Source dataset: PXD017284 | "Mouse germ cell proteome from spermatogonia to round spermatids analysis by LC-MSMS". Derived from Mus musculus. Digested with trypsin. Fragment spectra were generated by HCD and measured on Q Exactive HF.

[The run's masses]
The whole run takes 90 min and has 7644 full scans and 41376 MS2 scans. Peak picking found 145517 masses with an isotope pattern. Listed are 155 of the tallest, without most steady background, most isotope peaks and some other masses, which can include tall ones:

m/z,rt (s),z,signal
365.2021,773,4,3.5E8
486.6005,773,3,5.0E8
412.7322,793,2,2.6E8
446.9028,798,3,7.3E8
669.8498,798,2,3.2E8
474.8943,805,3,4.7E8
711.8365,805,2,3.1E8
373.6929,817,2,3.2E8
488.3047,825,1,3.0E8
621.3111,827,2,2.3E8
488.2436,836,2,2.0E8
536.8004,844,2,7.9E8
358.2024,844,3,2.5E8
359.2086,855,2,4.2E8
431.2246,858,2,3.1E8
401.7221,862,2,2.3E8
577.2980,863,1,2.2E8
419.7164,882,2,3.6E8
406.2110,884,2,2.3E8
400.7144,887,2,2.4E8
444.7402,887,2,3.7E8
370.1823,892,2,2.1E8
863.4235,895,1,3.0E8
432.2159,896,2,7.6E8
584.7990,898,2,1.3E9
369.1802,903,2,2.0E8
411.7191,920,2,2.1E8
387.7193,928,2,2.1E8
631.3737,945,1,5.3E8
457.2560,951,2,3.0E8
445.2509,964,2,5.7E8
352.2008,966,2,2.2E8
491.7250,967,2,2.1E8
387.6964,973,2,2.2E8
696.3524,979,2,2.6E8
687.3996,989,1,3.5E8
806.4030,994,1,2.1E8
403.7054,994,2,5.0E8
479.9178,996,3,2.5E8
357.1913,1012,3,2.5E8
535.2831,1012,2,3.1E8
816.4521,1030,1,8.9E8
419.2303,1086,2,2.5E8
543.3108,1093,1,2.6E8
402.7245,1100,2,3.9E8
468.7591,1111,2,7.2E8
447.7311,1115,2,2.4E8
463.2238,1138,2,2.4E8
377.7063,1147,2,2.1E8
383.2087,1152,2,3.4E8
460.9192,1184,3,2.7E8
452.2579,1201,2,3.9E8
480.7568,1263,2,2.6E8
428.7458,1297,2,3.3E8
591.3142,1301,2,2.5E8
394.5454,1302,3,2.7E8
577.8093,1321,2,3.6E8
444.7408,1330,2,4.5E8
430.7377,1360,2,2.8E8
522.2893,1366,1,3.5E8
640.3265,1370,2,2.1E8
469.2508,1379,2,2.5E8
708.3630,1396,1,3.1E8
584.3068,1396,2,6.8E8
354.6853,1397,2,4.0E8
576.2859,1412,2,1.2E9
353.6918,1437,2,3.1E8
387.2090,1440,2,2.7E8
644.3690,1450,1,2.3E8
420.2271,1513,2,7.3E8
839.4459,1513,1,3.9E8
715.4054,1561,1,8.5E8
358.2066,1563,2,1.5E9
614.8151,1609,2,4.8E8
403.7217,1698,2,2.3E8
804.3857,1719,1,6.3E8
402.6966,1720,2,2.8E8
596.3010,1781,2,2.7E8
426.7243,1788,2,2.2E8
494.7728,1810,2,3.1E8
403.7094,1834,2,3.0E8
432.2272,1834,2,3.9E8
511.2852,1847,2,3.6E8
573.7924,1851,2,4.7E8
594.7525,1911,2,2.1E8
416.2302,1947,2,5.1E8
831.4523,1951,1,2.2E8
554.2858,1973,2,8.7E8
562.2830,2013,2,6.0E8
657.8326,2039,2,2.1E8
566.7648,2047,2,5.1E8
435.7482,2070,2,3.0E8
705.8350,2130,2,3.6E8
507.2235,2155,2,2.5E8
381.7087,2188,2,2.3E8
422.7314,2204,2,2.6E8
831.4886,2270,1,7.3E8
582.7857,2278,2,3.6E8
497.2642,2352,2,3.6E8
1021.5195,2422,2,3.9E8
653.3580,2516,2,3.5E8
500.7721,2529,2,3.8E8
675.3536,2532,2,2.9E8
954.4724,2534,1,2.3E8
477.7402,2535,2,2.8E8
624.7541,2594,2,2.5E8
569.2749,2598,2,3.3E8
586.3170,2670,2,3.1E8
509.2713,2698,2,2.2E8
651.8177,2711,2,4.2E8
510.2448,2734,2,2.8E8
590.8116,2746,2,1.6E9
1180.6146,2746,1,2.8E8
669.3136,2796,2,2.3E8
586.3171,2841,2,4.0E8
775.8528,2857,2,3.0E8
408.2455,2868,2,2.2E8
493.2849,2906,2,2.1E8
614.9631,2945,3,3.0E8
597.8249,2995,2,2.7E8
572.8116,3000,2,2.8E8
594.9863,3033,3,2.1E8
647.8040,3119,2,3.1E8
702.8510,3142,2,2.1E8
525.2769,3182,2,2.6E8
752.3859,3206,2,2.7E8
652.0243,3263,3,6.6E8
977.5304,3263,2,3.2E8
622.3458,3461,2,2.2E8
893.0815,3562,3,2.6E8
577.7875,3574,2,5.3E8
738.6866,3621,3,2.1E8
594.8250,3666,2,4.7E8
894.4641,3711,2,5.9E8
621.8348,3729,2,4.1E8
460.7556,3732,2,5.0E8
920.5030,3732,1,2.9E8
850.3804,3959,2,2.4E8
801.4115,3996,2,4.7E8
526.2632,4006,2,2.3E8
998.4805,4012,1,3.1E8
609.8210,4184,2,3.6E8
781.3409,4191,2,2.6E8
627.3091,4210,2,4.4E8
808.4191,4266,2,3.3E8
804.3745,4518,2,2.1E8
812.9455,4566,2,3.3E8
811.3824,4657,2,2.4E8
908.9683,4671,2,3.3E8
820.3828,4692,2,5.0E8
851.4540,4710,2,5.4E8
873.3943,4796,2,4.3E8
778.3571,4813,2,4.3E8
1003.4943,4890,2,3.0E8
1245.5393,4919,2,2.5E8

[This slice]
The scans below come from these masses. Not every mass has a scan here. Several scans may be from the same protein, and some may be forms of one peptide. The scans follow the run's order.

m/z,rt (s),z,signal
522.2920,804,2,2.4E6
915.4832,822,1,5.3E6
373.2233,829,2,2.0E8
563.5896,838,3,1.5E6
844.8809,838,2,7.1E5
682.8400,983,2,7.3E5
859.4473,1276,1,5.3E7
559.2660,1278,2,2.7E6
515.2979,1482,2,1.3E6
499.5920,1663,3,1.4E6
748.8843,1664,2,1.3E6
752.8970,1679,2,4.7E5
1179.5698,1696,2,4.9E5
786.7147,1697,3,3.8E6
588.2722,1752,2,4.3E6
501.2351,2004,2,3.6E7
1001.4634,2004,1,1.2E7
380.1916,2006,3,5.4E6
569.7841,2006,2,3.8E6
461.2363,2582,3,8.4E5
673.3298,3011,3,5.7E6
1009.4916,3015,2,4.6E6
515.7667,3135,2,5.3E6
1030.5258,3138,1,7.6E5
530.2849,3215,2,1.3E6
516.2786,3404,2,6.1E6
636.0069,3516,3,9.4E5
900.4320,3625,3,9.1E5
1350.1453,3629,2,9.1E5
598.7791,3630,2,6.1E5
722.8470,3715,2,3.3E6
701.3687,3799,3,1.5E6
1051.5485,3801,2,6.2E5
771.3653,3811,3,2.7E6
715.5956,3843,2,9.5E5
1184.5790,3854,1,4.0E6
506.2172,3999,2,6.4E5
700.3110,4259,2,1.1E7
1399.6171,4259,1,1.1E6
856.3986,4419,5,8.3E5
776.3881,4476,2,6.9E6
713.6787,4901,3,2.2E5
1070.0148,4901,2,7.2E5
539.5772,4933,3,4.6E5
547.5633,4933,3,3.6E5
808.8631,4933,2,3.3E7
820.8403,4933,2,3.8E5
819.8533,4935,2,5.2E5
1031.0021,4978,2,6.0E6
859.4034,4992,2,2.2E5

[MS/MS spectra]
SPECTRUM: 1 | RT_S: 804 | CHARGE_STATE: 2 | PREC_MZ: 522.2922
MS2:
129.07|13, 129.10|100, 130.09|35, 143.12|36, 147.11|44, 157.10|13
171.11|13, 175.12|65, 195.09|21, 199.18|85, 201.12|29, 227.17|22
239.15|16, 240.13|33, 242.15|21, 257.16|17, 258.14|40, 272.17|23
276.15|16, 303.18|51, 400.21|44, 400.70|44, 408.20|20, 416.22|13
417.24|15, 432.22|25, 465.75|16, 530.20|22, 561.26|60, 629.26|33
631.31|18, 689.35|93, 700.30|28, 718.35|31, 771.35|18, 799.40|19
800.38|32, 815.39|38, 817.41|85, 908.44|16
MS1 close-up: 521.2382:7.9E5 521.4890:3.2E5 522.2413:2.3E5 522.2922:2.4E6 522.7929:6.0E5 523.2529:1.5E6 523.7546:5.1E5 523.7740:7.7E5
Fragment annotation:
- y1, 175.12
- a2, 199.18
- b2, 227.17
- KE-H2O internal, 240.13
- LQ internal, 242.15
- QK internal, 257.16
- KE internal, 258.14
- y2, 303.18
- y6-H2O²⁺, 400.21
- y6-NH3²⁺, 400.70
- y3, 432.22
- y7²⁺, 465.75
- y4, 561.26
- y5, 689.35
- y6-H2O, 799.40
- y6-NH3, 800.38
- y6, 817.41
Rank 1: LLQKEEQR, high, 99%
From: STE20-like serine/threonine-protein kinase (Slk, O54988)

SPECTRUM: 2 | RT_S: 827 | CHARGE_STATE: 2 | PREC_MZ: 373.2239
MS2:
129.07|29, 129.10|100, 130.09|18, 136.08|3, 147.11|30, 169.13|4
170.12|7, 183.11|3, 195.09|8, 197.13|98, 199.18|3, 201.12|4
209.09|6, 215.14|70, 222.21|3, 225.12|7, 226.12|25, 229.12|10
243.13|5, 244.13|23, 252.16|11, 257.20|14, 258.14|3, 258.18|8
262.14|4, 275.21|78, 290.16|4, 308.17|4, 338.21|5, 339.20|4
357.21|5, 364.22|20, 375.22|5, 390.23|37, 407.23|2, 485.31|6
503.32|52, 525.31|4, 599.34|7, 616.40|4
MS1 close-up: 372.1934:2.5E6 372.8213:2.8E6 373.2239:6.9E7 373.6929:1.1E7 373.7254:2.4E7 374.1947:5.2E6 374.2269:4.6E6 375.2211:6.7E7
Fragment annotation:
- y1-H2O, 129.10
- y1-NH3, 130.09
- y1, 147.11
- a2, 215.14
- b2-H2O, 225.12
- SGV-H2O internal, 226.12
- b2, 243.13
- SGV internal, 244.13
- y5²⁺, 252.16
- LSG internal, 258.14
- b3-H2O, 338.21
- LSGV internal, 357.21
- precursor-H2O²⁺, 364.22
- y4, 390.23
- y5-H2O, 485.31
- y5, 503.32
- b6, 599.34
- y6, 616.40
Rank 1: ELLSGVK, medium, 80%; or another sequence or form, very low, 20%
From: EF-hand calcium binding domain 3 (Efcab3, A0A1D5RLM8), if the peptide is right

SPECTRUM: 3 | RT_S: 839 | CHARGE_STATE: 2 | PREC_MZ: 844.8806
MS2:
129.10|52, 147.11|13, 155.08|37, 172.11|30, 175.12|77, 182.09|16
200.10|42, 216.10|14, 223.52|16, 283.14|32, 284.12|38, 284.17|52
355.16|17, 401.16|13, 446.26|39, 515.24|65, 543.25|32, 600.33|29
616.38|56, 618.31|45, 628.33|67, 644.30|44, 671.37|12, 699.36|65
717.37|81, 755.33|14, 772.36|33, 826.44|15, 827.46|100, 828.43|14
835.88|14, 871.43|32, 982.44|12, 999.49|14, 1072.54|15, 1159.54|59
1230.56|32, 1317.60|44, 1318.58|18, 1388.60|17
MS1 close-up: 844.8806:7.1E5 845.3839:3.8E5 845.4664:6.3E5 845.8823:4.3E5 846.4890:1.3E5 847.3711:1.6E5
Fragment annotation:
- y1-H2O, 129.10
- y1, 147.11
- a2, 172.11
- b2-H2O, 182.09
- b2, 200.10
- b3-H2O, 283.14
- b3-NH3, 284.12
- y2, 284.17
- b4-NH3, 355.16
- y5, 543.25
- y6, 644.30
- y7-NH3, 755.33
- y7, 772.36
- precursor-H2O²⁺, 835.88
- y8, 871.43
- y9-NH3, 982.44
- y9, 999.49
- y11, 1230.56
- y12, 1317.60
- y13, 1388.60
Rank 1: QATASAC[Carbamidomethyl]QVQTGSDHK, high, 99%
From: ARF GTPase-activating protein GIT2 (Git2, Q9JLQ2)

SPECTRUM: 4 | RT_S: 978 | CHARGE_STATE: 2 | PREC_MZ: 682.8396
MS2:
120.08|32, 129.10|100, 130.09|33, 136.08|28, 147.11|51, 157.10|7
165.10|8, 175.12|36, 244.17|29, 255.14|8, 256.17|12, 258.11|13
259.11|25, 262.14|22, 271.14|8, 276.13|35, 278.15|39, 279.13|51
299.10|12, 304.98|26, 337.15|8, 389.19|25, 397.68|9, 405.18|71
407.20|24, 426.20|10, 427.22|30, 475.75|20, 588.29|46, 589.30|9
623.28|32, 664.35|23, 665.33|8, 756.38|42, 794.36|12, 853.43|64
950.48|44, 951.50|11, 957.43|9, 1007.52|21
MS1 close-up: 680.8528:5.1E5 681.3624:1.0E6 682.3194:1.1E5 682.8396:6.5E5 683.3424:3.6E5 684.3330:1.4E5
Fragment annotation:
- a2, 129.10
- y1-NH3, 130.09
- y1, 147.11
- b2, 157.10
- b3, 271.14
- y8²⁺, 427.22
- y9²⁺, 475.75
- y5, 588.29
- y7, 756.38
- y8, 853.43
- y9, 950.48
- y10, 1007.52
Rank 1: VGNSGPPPAPSQEK, high, 99%
From: Protein MCM10 homolog (Mcm10, Q0VBD2)

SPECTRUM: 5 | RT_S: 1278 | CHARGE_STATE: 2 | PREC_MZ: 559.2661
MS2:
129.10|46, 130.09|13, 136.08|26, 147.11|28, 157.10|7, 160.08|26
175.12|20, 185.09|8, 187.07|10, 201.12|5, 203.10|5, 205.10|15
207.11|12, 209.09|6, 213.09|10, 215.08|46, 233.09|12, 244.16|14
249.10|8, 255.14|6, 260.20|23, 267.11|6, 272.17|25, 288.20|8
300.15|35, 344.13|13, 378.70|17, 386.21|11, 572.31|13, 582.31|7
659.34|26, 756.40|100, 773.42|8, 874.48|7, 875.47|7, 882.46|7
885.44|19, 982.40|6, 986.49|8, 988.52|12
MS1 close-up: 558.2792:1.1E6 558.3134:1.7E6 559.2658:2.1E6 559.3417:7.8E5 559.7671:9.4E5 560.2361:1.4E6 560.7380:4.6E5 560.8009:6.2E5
Fragment annotation:
- PS-CO internal, 157.10
- y1, 175.12
- PS internal, 185.09
- a2, 205.10
- b2-H2O, 215.08
- b2, 233.09
- y2-NH3, 255.14
- y2, 272.17
- b3-H2O, 344.13
- y7²⁺, 378.70
- y3, 386.21
- y5, 572.31
- y6, 659.34
- y7, 756.40
- y8, 885.44
- y9, 986.49
Rank 1: MTEPSSVNPR, high, 99%
From: KN motif and ankyrin repeat domain-containing protein 2 (Kank2, Q8BX02)

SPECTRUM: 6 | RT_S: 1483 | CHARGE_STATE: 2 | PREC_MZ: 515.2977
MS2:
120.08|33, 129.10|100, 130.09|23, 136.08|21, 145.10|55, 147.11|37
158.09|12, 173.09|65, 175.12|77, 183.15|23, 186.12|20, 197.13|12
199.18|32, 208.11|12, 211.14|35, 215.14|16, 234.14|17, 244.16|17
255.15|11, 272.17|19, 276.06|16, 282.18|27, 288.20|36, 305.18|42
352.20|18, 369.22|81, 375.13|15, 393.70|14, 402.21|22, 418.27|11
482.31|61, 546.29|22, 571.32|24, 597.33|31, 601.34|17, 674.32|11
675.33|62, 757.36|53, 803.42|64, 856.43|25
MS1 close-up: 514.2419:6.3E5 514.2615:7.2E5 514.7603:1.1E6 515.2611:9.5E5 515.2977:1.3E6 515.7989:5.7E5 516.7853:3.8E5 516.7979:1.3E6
Fragment annotation:
- y1-NH3, 158.09
- y1, 175.12
- a2, 199.18
- b4-NH3²⁺, 234.14
- y2, 288.20
- y6-NH3²⁺, 393.70
- y6²⁺, 402.21
- y4, 546.29
- y5, 675.33
- y6, 803.42
Rank 1: LLKEEELR, high, 99%
From: Coiled-coil domain-containing protein 186 (Ccdc186, Q8C9S4)

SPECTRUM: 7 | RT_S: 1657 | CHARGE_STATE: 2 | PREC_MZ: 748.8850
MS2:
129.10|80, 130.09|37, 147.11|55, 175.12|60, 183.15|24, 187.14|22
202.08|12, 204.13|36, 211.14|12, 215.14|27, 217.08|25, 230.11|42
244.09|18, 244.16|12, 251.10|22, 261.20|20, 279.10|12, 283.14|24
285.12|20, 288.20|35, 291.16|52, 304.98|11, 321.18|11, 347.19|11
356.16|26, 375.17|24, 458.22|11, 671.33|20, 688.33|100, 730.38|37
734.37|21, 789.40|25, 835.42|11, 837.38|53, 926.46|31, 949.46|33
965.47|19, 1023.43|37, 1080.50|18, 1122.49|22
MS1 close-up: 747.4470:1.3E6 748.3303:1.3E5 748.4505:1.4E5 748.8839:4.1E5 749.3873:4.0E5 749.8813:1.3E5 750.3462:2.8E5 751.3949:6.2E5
Fragment annotation:
- y1-H2O, 129.10
- y1-NH3, 130.09
- y1, 147.11
- a2, 187.14
- y2, 204.13
- b2, 215.14
- y3, 291.16
- b4, 458.22
- y7, 789.40
- y8, 926.46
- b8, 965.47
Rank 1: ITDQLHEQLQSGK, high, 99%
From: Coiled-coil domain-containing protein 186 (Ccdc186, Q8C9S4)

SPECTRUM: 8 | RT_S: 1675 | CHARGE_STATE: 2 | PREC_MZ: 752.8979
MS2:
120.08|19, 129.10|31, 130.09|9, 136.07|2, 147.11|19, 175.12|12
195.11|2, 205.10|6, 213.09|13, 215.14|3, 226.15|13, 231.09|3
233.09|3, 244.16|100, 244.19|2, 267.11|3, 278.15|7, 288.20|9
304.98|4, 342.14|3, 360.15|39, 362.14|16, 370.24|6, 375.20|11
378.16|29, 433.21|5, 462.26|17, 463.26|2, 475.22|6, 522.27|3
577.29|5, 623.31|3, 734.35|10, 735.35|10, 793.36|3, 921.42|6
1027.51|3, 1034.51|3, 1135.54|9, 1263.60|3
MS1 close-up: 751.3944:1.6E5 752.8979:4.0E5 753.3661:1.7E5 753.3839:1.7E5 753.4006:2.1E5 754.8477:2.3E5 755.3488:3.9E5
Fragment annotation:
- y1, 175.12
- y2, 288.20
- b3, 370.24
- y4, 462.26
- b9²⁺, 522.27
- y5, 577.29
- y11-H2O²⁺, 623.31
- y7, 793.36
- y8, 921.42
- y9, 1034.51
- y10, 1135.54
- y11, 1263.60
Rank 1: KLQTLQSEN[Deamidated]SSLR, high, 99%
From: ARF GTPase-activating protein GIT2 (Git2, Q9JLQ2)

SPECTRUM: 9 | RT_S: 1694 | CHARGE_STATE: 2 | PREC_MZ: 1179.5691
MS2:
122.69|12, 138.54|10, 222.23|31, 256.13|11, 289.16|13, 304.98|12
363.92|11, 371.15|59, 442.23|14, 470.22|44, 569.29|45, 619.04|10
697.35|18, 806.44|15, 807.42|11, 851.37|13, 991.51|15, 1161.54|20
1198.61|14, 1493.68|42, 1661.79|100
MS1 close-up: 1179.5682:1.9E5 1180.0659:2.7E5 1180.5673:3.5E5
Fragment annotation:
- b3, 256.13
- y2, 289.16
- b4, 371.15
- b5, 470.22
- b6, 569.29
- b7, 697.35
- b12, 1198.61
- y15, 1661.79
Rank 1: PASDVVQPAPVHTQGQVNDENR, fairly high, 90%
From: Protein LSM14 homolog B (Lsm14b, Q8CGC4)

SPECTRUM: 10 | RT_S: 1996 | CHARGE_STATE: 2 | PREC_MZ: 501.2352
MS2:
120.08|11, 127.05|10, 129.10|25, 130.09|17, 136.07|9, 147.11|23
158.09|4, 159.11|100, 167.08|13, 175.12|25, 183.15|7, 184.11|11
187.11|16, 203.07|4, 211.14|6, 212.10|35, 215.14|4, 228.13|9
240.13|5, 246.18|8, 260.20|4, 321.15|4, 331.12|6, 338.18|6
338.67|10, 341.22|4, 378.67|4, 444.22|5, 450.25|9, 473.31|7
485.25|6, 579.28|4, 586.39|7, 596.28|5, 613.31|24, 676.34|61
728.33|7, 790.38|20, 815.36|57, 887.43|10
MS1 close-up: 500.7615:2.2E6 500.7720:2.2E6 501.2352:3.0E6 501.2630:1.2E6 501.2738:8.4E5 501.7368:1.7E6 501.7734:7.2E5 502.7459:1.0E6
Fragment annotation:
- imm(F), 120.08
- imm(Y), 136.07
- y1-NH3, 158.09
- a2, 159.11
- y1, 175.12
- b2, 187.11
- SD internal, 203.07
- y2-NH3, 321.15
- SDQ internal, 331.12
- y2, 338.18
- y3, 485.25
- y4-NH3, 596.28
- y4, 613.31
- y5, 728.33
- y6, 815.36
Rank 1: SVSDQFYR, high, 99%
From: Eukaryotic translation initiation factor 5 (Eif5, P59325)
Likely interfering peptide: IPNPEFQR (2+, m/z 500.76): b2 211.14, y3 450.25, y4 579.28, y5 676.34, y6 790.38, y7 887.43

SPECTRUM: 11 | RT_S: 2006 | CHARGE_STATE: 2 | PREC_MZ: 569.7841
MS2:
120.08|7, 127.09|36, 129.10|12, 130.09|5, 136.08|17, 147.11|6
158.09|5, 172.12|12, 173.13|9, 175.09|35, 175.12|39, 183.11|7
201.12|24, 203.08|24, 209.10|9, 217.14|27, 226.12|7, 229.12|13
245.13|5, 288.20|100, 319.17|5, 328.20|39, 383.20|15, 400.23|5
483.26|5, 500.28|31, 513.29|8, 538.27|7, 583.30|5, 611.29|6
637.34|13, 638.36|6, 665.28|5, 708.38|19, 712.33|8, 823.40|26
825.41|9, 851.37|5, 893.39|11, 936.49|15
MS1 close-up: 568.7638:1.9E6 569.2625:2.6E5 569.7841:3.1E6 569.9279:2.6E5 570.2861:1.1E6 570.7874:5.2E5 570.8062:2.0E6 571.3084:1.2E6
Fragment annotation:
- y1-NH3, 158.09
- a2, 175.09
- y1, 175.12
- LD-CO internal, 201.12
- b2, 203.08
- AH internal, 209.10
- ML-CO internal, 217.14
- LD internal, 229.12
- ML internal, 245.13
- y2, 288.20
- y5²⁺, 319.17
- y4, 500.28
- y5, 637.34
- y6, 708.38
- y7, 823.40
- b8, 851.37
- y8, 936.49
Rank 1: AMLDAHPDIR, high, 99%
From: Protein-tyrosine sulfotransferase 1 (Tpst1, O70281)

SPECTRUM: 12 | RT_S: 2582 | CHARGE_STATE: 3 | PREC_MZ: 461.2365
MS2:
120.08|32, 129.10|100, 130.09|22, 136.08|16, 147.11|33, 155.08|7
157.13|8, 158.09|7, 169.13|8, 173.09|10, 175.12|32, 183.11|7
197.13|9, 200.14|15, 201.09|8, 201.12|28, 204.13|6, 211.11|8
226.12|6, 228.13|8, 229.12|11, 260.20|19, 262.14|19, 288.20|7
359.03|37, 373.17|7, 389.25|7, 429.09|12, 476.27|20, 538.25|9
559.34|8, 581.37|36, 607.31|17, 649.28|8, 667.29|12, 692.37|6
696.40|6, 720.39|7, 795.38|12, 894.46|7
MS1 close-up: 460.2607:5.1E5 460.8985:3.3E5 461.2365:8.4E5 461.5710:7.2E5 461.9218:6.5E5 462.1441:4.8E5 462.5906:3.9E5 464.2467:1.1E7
Fragment annotation:
- imm(F), 120.08
- y1-H2O, 129.10
- y1-NH3, 130.09
- y1, 147.11
- y2, 262.14
- y3-H2O, 373.17
- y4, 538.25
- y5-H2O, 649.28
- y5, 667.29
- y6, 795.38
- y7, 894.46
Rank 1: MKDIVKEFEDK, high, 99%
From: Arginine--tRNA ligase, cytoplasmic (Rars1, Q9D0I9)

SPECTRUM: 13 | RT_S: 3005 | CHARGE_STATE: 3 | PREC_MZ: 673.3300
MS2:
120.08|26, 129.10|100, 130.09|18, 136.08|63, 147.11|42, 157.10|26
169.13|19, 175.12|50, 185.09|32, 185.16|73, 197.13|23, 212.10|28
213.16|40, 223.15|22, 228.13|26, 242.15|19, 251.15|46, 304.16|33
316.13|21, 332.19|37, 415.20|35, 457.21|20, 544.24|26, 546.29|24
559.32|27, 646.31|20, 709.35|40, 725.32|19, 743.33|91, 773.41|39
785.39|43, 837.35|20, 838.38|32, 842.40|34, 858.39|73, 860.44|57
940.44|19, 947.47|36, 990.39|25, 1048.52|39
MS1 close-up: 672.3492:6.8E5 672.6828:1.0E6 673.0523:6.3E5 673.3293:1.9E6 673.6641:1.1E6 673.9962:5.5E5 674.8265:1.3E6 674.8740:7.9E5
Fragment annotation:
- y1-H2O, 129.10
- y1-NH3, 130.09
- y1, 147.11
- a2, 157.10
- b2, 185.09
- b3, 316.13
- y3, 332.19
- b4, 415.20
- PMVE internal, 457.21
- b5, 544.24
- y5, 559.32
- b7-H2O, 725.32
- b7, 743.33
- y7, 773.41
- b8, 842.40
- y8, 860.44
- y9, 947.47
- y10, 1048.52
Rank 1: SPMVEQAVQTSSVDNLNAK, high, 99%
From: Protein LSM14 homolog B (Lsm14b, Q8CGC4)

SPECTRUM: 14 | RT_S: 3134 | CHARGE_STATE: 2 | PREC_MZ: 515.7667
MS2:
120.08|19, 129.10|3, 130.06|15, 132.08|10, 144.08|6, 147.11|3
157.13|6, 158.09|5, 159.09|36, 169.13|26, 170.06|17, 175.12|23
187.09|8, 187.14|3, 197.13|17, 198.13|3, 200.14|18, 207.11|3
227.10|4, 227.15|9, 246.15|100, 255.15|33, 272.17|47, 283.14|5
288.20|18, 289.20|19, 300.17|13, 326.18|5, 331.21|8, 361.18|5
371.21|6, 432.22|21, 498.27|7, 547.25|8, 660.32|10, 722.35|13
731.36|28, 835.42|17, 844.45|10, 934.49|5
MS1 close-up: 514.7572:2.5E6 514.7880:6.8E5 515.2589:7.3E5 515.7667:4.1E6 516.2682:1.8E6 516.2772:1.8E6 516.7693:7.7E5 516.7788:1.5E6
Fragment annotation:
- y1-NH3, 158.09
- imm(W), 159.09
- y1, 175.12
- y2, 246.15
- a2, 272.17
- b2, 300.17
- y3, 361.18
- b3, 371.21
- y4, 432.22
- y5, 547.25
- y6, 660.32
- y7, 731.36
- y8, 844.45
Rank 1: WLAIDAN[Deamidated]AR, high, 99%
From: Importin subunit beta-1 (Kpnb1, P70168)

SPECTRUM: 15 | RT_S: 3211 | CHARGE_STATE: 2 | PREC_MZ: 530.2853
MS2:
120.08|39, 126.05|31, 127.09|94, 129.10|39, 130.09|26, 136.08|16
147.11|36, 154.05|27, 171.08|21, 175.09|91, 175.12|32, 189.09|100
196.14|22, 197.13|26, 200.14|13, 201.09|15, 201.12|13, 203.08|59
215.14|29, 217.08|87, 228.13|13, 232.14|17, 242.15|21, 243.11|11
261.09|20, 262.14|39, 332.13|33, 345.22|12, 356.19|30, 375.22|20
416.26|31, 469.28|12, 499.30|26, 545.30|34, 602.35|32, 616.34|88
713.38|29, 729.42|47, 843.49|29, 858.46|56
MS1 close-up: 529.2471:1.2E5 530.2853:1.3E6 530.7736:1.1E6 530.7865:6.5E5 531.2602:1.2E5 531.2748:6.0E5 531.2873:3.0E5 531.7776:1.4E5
Fragment annotation:
- y1-H2O, 129.10
- y1-NH3, 130.09
- y1, 147.11
- a2, 189.09
- b2, 217.08
- y2, 262.14
- IQN internal, 356.19
- y3, 375.22
- IQNL internal, 469.28
- y5, 602.35
- y6-NH3, 713.38
- y7, 843.49
Rank 1: SEIQNLLDK, high, 99%
From: Coiled-coil domain-containing protein 186 (Ccdc186, Q8C9S4)
Likely interfering peptide: AMEIAEALGR (2+, m/z 530.77): y1 175.12, b2 203.08, y2 232.14, b3 332.13, y3 345.22, y4 416.26, y5 545.30, y6 616.34, y7 729.42, y8 858.46

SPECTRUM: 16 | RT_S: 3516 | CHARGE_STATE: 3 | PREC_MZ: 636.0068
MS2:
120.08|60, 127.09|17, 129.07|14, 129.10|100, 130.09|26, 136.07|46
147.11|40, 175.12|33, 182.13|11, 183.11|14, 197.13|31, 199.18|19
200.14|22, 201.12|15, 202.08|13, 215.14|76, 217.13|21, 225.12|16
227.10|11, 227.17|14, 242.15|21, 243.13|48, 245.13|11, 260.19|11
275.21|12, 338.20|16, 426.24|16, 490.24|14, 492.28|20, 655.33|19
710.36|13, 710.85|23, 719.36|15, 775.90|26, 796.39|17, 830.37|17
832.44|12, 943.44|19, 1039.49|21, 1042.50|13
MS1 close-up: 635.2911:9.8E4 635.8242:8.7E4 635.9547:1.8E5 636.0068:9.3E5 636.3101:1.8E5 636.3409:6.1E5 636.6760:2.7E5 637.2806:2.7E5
Fragment annotation:
- imm(F), 120.08
- y1-H2O, 129.10
- y1-NH3, 130.09
- y1, 147.11
- LI-CO internal, 199.18
- AK internal, 200.14
- a2, 215.14
- b2-H2O, 225.12
- LI internal, 227.17
- LQ internal, 242.15
- b2, 243.13
- y2, 275.21
- b3-H2O, 338.20
- y11²⁺, 655.33
- y12-H2O²⁺, 710.36
- y12-NH3²⁺, 710.85
- y12²⁺, 719.36
- y13²⁺, 775.90
- y14²⁺, 832.44
- y8, 1039.49
Rank 1: ELILQAAKEEEETFKK, fairly high, 90%
From: Meiosis-specific nuclear structural protein 1 (Mns1, Q61884)

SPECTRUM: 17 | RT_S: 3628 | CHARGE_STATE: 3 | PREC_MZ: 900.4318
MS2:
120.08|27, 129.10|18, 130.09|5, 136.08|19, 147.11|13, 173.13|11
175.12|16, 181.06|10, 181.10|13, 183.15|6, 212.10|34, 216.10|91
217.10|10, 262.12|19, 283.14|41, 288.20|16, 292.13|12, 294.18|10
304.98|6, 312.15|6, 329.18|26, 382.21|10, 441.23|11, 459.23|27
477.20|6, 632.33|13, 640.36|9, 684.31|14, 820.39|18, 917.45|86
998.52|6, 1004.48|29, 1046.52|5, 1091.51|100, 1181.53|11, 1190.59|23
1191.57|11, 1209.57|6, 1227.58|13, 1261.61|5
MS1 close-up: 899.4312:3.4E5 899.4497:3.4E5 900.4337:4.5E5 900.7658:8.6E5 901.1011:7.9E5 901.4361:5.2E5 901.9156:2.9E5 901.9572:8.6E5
Fragment annotation:
- y1, 175.12
- PN internal, 212.10
- b2, 216.10
- b2+i, 217.10
- PNA internal, 283.14
- y2, 288.20
- b3-NH3, 312.15
- b3, 329.18
- PNAV internal, 382.21
- PTLE internal, 441.23
- y8²⁺, 459.23
- y5, 632.33
- b6, 640.36
- PTLEQD internal, 684.31
- y7, 820.39
- y8, 917.45
- y9, 1004.48
- y10, 1091.51
- y11, 1190.59
- b12-H2O, 1209.57
- b12, 1227.58
- y12, 1261.61
Rank 1: SQLPTLEQDGGTPNAVSSPGMSQELR, high, 99%
From: Transcriptional coactivator YAP1 (Yap1, P46938)

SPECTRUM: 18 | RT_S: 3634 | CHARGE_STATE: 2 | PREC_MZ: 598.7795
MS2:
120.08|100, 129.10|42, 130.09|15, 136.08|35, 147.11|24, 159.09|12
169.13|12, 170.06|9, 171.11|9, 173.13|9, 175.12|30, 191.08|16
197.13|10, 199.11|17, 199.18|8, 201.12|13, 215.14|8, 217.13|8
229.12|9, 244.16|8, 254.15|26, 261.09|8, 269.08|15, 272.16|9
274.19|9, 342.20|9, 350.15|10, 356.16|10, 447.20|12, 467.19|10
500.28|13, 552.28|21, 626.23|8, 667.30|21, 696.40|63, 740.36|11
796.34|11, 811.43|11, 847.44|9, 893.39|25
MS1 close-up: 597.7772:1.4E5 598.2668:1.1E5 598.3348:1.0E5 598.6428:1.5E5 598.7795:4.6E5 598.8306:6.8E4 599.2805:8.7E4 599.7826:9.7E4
Fragment annotation:
- imm(F), 120.08
- a2, 129.10
- y1, 175.12
- y7²⁺, 447.20
- y4, 552.28
- y5, 667.30
- y6, 796.34
- b8, 893.39
Rank 1: GVFPEN[Deamidated]FTER, high, 99%
From: Myc box-dependent-interacting protein 1 (Bin1, O08539)

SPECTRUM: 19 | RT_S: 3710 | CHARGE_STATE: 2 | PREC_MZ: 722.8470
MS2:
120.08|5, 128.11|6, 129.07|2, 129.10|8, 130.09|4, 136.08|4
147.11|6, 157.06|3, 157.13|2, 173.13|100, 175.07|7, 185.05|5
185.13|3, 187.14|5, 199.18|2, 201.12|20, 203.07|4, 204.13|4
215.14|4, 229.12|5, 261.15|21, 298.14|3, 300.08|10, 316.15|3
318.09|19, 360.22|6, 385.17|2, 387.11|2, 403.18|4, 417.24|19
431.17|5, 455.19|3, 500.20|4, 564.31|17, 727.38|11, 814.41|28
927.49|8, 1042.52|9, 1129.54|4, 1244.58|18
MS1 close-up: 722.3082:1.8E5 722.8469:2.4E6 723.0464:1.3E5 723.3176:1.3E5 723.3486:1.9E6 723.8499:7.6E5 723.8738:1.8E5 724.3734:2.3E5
Fragment annotation: nothing assigned
Rank 1: unknown

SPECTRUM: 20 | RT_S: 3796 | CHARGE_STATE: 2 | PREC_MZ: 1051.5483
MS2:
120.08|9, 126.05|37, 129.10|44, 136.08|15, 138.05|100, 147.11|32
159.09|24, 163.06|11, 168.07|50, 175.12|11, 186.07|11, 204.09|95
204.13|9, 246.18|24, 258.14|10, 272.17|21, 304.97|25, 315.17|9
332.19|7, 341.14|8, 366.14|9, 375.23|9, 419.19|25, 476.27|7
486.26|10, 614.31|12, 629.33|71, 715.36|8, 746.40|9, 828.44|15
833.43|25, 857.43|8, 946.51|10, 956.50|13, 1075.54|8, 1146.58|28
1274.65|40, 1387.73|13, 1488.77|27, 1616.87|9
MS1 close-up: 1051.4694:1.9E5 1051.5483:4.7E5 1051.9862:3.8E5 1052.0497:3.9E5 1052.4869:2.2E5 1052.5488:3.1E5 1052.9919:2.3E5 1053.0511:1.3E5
Fragment annotation:
- y1-H2O, 129.10
- y1, 147.11
- y2, 246.18
- b2, 258.14
- y3, 375.23
- y4, 476.27
- b4, 486.26
- b5, 614.31
- y12-NH3²⁺, 629.33
- b6, 715.36
- y7, 746.40
- b7, 828.44
- y8, 833.43
- y9, 946.51
- b8, 956.50
- y10, 1075.54
- y11, 1146.58
- y12, 1274.65
- y13, 1387.73
- y14, 1488.77
- y15, 1616.87
Rank 1: KEEVQTLQAELSAAQTEVK, high, 99%
From: Coiled-coil domain-containing protein 186 (Ccdc186, Q8C9S4)

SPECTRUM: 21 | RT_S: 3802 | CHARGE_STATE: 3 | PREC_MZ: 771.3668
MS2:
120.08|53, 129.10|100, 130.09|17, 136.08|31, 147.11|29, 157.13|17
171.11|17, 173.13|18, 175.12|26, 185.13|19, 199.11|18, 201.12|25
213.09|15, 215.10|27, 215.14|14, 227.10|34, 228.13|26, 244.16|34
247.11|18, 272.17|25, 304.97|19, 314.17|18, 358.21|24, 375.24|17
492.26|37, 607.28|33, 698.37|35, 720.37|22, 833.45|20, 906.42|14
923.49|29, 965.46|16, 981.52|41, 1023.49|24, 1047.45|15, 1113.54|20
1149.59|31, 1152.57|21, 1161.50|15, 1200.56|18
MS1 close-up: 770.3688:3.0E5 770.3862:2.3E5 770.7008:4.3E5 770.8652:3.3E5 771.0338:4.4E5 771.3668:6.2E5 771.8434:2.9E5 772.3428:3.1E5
Fragment annotation:
- imm(F), 120.08
- y1-H2O, 129.10
- y1-NH3, 130.09
- y1, 147.11
- y2, 244.16
- y3, 358.21
- b3, 375.24
- y8, 923.49
- y10, 1149.59
Rank 1: KFVLCPECENPETDLHVNPK, fairly high, 90%
From: Eukaryotic translation initiation factor 5 (Eif5, P59325)

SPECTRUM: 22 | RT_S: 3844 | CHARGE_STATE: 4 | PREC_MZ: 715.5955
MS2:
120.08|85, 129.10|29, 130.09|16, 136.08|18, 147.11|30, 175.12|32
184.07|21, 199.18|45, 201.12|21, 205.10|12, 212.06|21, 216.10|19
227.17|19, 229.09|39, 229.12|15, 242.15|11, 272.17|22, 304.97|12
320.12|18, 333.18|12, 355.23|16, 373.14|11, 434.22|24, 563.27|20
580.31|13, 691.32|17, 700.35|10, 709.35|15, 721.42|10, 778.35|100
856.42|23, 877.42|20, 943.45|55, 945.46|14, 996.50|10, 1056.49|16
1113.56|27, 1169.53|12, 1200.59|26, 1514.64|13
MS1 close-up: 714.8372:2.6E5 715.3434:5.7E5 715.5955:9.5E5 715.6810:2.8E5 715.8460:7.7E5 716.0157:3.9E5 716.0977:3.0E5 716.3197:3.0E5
Fragment annotation:
- y1-H2O, 129.10
- y1-NH3, 130.09
- y1, 147.11
- a2, 199.18
- b2, 227.17
- y3, 333.18
- b3, 355.23
- y4, 434.22
- y5, 563.27
- y6, 691.32
- b6, 700.35
- y7, 778.35
- y8, 877.42
Rank 1: LIQSEEINDTHIQTMDLVSQETGEK isolated at M+1, fairly high, 90%
From: STE20-like serine/threonine-protein kinase (Slk, O54988)

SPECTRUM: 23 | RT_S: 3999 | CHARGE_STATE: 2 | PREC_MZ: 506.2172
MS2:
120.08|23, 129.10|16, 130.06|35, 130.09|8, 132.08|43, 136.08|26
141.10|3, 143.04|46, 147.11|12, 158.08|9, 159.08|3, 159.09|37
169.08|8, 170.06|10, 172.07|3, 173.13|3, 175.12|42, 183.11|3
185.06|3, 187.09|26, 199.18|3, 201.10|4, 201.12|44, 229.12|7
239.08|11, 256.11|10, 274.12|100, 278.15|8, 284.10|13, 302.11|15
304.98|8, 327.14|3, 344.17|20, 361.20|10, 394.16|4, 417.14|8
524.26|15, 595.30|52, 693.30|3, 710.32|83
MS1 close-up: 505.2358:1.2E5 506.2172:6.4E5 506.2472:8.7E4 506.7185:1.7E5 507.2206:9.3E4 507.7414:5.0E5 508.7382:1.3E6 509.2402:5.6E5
Fragment annotation:
- imm(Y), 136.08
- imm(W), 159.09
- y1, 175.12
- a2, 274.12
- b2-H2O, 284.10
- b2, 302.11
- y2-NH3, 344.17
- y2, 361.20
- b3, 417.14
- y3, 524.26
- y4, 595.30
- y5-NH3, 693.30
- y5, 710.32
Rank 1: DWDAYWR, high, 99%
From: DnaJ homolog subfamily C member 9 (Dnajc9, Q91WN1)

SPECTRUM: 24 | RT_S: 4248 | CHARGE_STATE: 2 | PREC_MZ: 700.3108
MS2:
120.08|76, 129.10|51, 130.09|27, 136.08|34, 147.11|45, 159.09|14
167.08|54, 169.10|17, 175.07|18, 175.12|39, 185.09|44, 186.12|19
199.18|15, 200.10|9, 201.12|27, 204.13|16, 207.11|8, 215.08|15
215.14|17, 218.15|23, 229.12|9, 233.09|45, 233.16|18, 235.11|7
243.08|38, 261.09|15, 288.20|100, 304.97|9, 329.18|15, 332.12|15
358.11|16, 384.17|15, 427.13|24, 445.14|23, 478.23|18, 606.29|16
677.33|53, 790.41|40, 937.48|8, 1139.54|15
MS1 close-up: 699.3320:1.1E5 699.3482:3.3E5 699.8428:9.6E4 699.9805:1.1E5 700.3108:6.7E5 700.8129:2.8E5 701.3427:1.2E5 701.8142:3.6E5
Fragment annotation:
- imm(F), 120.08
- y1-H2O, 129.10
- y1-NH3, 130.09
- y1, 147.11
- AQ internal, 200.10
- y2-NH3, 201.12
- SF-CO internal, 207.11
- y2, 218.15
- a2, 233.09
- SF internal, 235.11
- b2-H2O, 243.08
- b2, 261.09
- y3-H2O, 329.18
- MEA internal, 332.12
- b3-H2O, 358.11
- b4-H2O, 445.14
- y4, 478.23
- y5, 606.29
- y6, 677.33
- y7, 790.41
- y8, 937.48
- y10, 1139.54
Rank 1: EMDSFLAQMEAK, high, 99%
From: DnaJ homolog subfamily C member 9 (Dnajc9, Q91WN1)

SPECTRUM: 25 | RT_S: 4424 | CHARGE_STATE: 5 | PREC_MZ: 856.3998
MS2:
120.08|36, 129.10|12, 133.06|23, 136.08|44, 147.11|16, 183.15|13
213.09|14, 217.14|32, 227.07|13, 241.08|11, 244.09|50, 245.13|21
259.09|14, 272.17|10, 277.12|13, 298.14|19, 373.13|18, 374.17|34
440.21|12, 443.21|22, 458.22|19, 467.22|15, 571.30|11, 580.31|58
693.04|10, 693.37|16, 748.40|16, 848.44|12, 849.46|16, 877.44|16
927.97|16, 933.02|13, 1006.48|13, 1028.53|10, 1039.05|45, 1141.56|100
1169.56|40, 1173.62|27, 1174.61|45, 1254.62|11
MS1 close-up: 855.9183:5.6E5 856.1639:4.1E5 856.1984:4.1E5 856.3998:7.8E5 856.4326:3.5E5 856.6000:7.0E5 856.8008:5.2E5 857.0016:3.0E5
Fragment annotation:
- imm(F), 120.08
- y1-H2O, 129.10
- imm(Y), 136.08
- y1, 147.11
- b2-NH3, 227.07
- b2, 244.09
- b3, 373.13
- y18³⁺, 693.04
- y18³⁺+i, 693.37
- y16²⁺, 933.02
- y18²⁺, 1039.05
Rank 1: DQEPIGEMKEEEEDTFEYPDTTIDLSHLQSQRPLQK isolated at M+2, low, 60%; or another sequence or form, low, 40%
From: Ribosome quality control complex subunit NEMF (Nemf, Q8CCP0), if the peptide is right

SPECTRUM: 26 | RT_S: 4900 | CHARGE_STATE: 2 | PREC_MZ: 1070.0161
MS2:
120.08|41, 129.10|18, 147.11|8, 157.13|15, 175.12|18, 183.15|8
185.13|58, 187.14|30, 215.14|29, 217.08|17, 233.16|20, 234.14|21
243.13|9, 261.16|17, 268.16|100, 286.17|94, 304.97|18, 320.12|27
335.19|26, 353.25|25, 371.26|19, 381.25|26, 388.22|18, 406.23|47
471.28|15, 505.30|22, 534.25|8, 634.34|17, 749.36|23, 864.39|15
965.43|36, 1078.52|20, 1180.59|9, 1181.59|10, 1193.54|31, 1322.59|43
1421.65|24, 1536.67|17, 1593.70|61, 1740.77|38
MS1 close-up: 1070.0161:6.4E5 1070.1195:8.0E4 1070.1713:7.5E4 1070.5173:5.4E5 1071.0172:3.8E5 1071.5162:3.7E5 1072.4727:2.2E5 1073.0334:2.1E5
Fragment annotation:
- imm(F), 120.08
- y1-H2O, 129.10
- y1, 147.11
- a2, 157.13
- b2, 185.13
- TL-CO internal, 187.14
- TL internal, 215.14
- TD internal, 217.08
- LF-CO internal, 233.16
- y2, 234.14
- LF internal, 261.16
- b3-H2O, 268.16
- b3, 286.17
- FGD internal, 320.12
- y3, 335.19
- b4-H2O, 381.25
- y4-H2O, 388.22
- y4, 406.23
- y5, 505.30
- y6, 634.34
- y7, 749.36
- y8, 864.39
- y9, 965.43
- y10, 1078.52
- y11, 1193.54
- y12, 1322.59
- y13, 1421.65
- y14, 1536.67
- y15, 1593.70
- y16, 1740.77
Rank 1: LATLFGDVEDLTDDEVATSK, high, 99%
From: Protein MCM10 homolog (Mcm10, Q0VBD2)

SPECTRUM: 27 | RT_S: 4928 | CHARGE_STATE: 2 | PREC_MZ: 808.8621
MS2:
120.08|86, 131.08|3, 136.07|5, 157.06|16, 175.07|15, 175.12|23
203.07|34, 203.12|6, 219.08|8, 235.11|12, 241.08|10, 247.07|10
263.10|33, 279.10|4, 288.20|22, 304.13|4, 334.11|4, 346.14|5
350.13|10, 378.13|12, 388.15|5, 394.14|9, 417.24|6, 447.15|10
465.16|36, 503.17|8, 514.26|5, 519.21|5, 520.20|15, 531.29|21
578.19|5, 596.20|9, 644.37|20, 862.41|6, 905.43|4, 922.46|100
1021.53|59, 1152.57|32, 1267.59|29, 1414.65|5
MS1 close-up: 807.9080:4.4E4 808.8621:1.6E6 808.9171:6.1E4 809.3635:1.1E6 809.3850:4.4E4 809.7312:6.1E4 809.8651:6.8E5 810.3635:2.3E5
Fragment annotation:
- imm(F), 120.08
- imm(Y), 136.07
- a2, 175.07
- y1, 175.12
- b2, 203.07
- DM-CO internal, 219.08
- DF-CO internal, 235.11
- DM internal, 247.07
- DF internal, 263.10
- DY internal, 279.10
- y2, 288.20
- DMV internal, 346.14
- b3, 350.13
- DFD internal, 378.13
- FDM internal, 394.14
- y3, 417.24
- b4-H2O, 447.15
- b4, 465.16
- y4-NH3, 514.26
- y4, 531.29
- b5-H2O, 578.19
- b5, 596.20
- y5, 644.37
- y7-NH3, 905.43
- y7, 922.46
- y8, 1021.53
- y9, 1152.57
- y10, 1267.59
Rank 1: SDFDMVDYLNELR, high, 99%
From: Importin subunit beta-1 (Kpnb1, P70168)

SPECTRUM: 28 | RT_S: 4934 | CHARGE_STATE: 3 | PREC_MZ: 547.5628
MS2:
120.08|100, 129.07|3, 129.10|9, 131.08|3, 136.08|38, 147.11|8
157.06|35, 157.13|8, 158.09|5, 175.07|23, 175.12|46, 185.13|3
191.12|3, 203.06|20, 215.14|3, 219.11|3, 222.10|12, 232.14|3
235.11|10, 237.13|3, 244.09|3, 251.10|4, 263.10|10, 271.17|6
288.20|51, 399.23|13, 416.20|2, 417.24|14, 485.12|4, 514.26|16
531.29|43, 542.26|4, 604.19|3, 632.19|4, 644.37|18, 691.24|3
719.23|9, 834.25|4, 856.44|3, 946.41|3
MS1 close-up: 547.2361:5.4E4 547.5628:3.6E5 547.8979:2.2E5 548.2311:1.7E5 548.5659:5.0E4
Compared with scan 27, the neutral mass is about 23.96 Da heavier. Recurring here: that scan's b2, y1, y2, y3, y4 and y5.
Fragment annotation:
- imm(F), 120.08
- imm(Y), 136.08
- y1-NH3, 158.09
- a2, 175.07
- y1, 175.12
- b2, 203.06
- DF-CO internal, 235.11
- NE internal, 244.09
- DF internal, 263.10
- y2-NH3, 271.17
- y2, 288.20
- y3-H2O, 399.23
- y3, 417.24
- D[Cation:Al]MVD internal, 485.12
- y4-NH3, 514.26
- y4, 531.29
- y5, 644.37
- b6, 719.23
- b7, 834.25
Rank 1: SDFDMVDYLNELR with an aluminium ion in place of three protons (+23.958 Da) (unlocalised), fairly high, 90%
From: Importin subunit beta-1 (Kpnb1, P70168)

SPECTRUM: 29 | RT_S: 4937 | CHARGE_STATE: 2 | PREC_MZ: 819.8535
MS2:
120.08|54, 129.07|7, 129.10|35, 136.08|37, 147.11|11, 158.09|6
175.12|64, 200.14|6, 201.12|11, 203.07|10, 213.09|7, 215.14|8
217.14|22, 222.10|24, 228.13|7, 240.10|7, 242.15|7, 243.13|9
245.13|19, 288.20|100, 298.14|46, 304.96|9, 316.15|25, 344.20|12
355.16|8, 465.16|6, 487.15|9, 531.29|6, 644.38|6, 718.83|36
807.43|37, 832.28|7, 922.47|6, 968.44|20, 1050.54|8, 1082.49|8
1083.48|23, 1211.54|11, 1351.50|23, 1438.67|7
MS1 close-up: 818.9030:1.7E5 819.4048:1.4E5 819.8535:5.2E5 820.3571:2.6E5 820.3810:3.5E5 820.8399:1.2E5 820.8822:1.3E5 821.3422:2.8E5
Compared with scan 27, this peptide measures about 21.98 Da heavier. Recurring here: scan 27's b2, y1, y2, y4, y5 and y7. Shifted by that mass: that scan's b4 to 487.15.
Fragment annotation:
- imm(F), 120.08
- imm(Y), 136.08
- y1-NH3, 158.09
- y1, 175.12
- LN-CO internal, 200.14
- b2, 203.07
- EL-CO internal, 215.14
- LN internal, 228.13
- EL internal, 243.13
- y2, 288.20
- b4, 487.15
- y4, 531.29
- y5, 644.38
- y11²⁺, 718.83
- y6, 807.43
- b7, 832.28
- y7, 922.47
- b11, 1351.50
Rank 1: SDFDMVDYLNELR and a sodium ion in place of a proton (+21.982 Da), position not fixed by the fragments, fairly high, 90%
From: Importin subunit beta-1 (Kpnb1, P70168)

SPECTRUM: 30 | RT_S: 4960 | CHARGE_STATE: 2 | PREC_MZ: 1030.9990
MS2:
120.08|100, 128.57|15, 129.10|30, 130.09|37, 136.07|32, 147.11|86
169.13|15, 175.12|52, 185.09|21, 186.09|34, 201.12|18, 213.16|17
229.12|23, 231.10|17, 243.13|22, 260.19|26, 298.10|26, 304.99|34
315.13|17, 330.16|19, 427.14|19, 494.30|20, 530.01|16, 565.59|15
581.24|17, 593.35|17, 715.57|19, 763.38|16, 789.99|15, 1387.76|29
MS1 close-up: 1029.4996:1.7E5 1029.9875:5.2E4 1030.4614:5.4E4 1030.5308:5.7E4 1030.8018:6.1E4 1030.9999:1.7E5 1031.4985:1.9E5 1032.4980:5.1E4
Fragment annotation:
- y1-H2O, 129.10
- y1-NH3, 130.09
- imm(Y), 136.07
- y1, 147.11
- b2, 186.09
- y2-NH3, 201.12
- VI internal, 213.16
- ID internal, 229.12
- EI internal, 243.13
- b3-NH3, 298.10
- b3, 315.13
- b4-NH3, 427.14
- y4, 494.30
- y5, 593.35
- y12, 1387.76
Rank 1: ANEEDDPVIQEIDVYLAK, fairly high, 90%
From: DNA-directed RNA polymerase III subunit RPC5 (Polr3e, Q9CZT4)

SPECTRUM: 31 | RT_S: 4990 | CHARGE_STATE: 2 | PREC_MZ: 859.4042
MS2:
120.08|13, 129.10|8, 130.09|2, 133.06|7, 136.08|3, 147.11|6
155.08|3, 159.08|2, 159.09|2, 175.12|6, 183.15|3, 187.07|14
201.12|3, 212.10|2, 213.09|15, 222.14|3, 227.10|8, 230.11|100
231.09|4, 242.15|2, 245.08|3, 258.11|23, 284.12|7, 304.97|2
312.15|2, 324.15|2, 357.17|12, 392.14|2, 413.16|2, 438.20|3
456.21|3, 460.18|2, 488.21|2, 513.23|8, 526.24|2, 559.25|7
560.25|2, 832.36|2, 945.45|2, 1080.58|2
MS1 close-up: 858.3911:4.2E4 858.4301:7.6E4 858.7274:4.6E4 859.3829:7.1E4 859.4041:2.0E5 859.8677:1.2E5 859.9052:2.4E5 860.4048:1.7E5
Fragment annotation:
- imm(F), 120.08
- y1, 133.06
- GP internal, 155.08
- a2, 159.08
- b2, 187.07
- SI internal, 201.12
- y2-H2O, 212.10
- y2-NH3, 213.09
- PE internal, 227.10
- y2, 230.11
- AAV internal, 242.15
- b3, 258.11
- EGP internal, 284.12
- PEP internal, 324.15
- b4, 357.17
- EGPE internal, 413.16
- y4-H2O, 438.20
- y4, 456.21
- b5, 488.21
- y5, 513.23
- b6, 559.25
- b9-H2O, 832.36
- b10-H2O, 945.45
Rank 1: DAAVMAFGSILEGPEPN, high, 99%
From: Importin subunit beta-1 (Kpnb1, P70168)

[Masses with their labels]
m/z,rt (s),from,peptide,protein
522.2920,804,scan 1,LLQKEEQR,Slk
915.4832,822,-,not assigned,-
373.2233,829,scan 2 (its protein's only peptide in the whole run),ELLSGVK (uncertain),"Efcab3, if the peptide is right (rests on one peptide)"
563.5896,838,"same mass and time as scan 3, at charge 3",QATASAC[Carbamidomethyl]QVQTGSDHK,Git2
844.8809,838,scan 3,QATASAC[Carbamidomethyl]QVQTGSDHK,Git2
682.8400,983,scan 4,VGNSGPPPAPSQEK,Mcm10
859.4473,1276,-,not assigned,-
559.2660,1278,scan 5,MTEPSSVNPR,Kank2
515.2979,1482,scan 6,LLKEEELR,Ccdc186
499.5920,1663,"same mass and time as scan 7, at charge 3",ITDQLHEQLQSGK,Ccdc186
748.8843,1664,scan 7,ITDQLHEQLQSGK,Ccdc186
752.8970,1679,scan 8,KLQTLQSEN[Deamidated]SSLR,Git2
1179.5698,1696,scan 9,PASDVVQPAPVHTQGQVNDENR,Lsm14b
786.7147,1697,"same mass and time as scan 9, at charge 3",PASDVVQPAPVHTQGQVNDENR,Lsm14b
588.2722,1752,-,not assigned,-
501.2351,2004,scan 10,SVSDQFYR,Eif5
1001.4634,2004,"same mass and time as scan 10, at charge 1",SVSDQFYR,Eif5
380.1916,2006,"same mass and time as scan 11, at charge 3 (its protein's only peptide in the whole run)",AMLDAHPDIR,Tpst1 (rests on one peptide)
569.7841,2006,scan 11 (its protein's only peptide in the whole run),AMLDAHPDIR,Tpst1 (rests on one peptide)
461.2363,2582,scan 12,MKDIVKEFEDK,Rars1
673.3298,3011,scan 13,SPMVEQAVQTSSVDNLNAK,Lsm14b
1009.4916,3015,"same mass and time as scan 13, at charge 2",SPMVEQAVQTSSVDNLNAK,Lsm14b
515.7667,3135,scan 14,WLAIDAN[Deamidated]AR,Kpnb1
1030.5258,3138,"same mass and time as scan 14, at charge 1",WLAIDAN[Deamidated]AR,Kpnb1
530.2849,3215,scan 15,SEIQNLLDK,Ccdc186
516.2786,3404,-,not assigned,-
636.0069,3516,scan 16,ELILQAAKEEEETFKK,Mns1
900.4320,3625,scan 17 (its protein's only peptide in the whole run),SQLPTLEQDGGTPNAVSSPGMSQELR,Yap1 (rests on one peptide)
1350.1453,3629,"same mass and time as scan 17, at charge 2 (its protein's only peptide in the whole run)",SQLPTLEQDGGTPNAVSSPGMSQELR,Yap1 (rests on one peptide)
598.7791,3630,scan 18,GVFPEN[Deamidated]FTER,Bin1
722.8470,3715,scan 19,not assigned,-
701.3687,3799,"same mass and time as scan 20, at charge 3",KEEVQTLQAELSAAQTEVK,Ccdc186
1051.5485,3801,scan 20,KEEVQTLQAELSAAQTEVK,Ccdc186
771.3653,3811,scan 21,KFVLCPECENPETDLHVNPK,Eif5
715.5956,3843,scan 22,LIQSEEINDTHIQTMDLVSQETGEK isolated at M+1,Slk
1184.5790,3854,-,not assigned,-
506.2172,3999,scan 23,DWDAYWR,Dnajc9
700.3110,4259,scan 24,EMDSFLAQMEAK,Dnajc9
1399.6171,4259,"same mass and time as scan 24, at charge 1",EMDSFLAQMEAK,Dnajc9
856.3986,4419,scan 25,DQEPIGEMKEEEEDTFEYPDTTIDLSHLQSQRPLQK isolated at M+2 (uncertain),"Nemf, if the peptide is right"
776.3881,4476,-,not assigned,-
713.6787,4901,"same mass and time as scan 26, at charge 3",LATLFGDVEDLTDDEVATSK,Mcm10
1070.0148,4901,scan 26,LATLFGDVEDLTDDEVATSK,Mcm10
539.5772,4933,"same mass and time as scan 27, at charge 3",SDFDMVDYLNELR,Kpnb1
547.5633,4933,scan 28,SDFDMVDYLNELR with an aluminium ion in place of three protons (+23.958 Da) (unlocalised),Kpnb1
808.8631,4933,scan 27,SDFDMVDYLNELR,Kpnb1
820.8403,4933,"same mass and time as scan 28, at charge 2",SDFDMVDYLNELR with an aluminium ion in place of three protons (+23.958 Da) (unlocalised),Kpnb1
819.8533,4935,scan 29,SDFDMVDYLNELR with a sodium ion in place of a proton (+21.982 Da) (unlocalised),Kpnb1
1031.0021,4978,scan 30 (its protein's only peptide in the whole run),ANEEDDPVIQEIDVYLAK,Polr3e (rests on one peptide)
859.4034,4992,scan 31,DAAVMAFGSILEGPEPN,Kpnb1

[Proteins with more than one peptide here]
- Scans 1 and 22: 2 peptides of STE20-like serine/threonine-protein kinase (Slk, O54988). These scans cover residues 481-505 and 834-841 of its 1233 residues.
- Scans 3 and 8: 2 peptides of ARF GTPase-activating protein GIT2 (Git2, Q9JLQ2). These scans cover residues 413-425 and 427-442 of its 708 residues.
- Scans 4 and 26: 2 peptides of Protein MCM10 homolog (Mcm10, Q0VBD2). These scans cover residues 74-107 of its 885 residues.
- Scans 6, 7, 15 and 20: 4 peptides of Coiled-coil domain-containing protein 186 (Ccdc186, Q8C9S4). These scans cover residues 550-558, 561-573 and 660-686 of its 917 residues.
- Scans 9 and 13: 2 peptides of Protein LSM14 homolog B (Lsm14b, Q8CGC4). These scans cover residues 154-172 and 196-217 of its 385 residues.
- Scans 10 and 21: 2 peptides of Eukaryotic translation initiation factor 5 (Eif5, P59325). These scans cover residues 8-15 and 95-114 of its 429 residues.
- Scans 14, 27, 28, 29 and 31: 3 peptides of Importin subunit beta-1 (Kpnb1, P70168). These scans cover residues 80-88, 384-400 and 750-762 of its 876 residues.
- Scans 23 and 24: 2 peptides of DnaJ homolog subfamily C member 9 (Dnajc9, Q91WN1). These scans cover residues 96-102 and 230-241 of its 259 residues.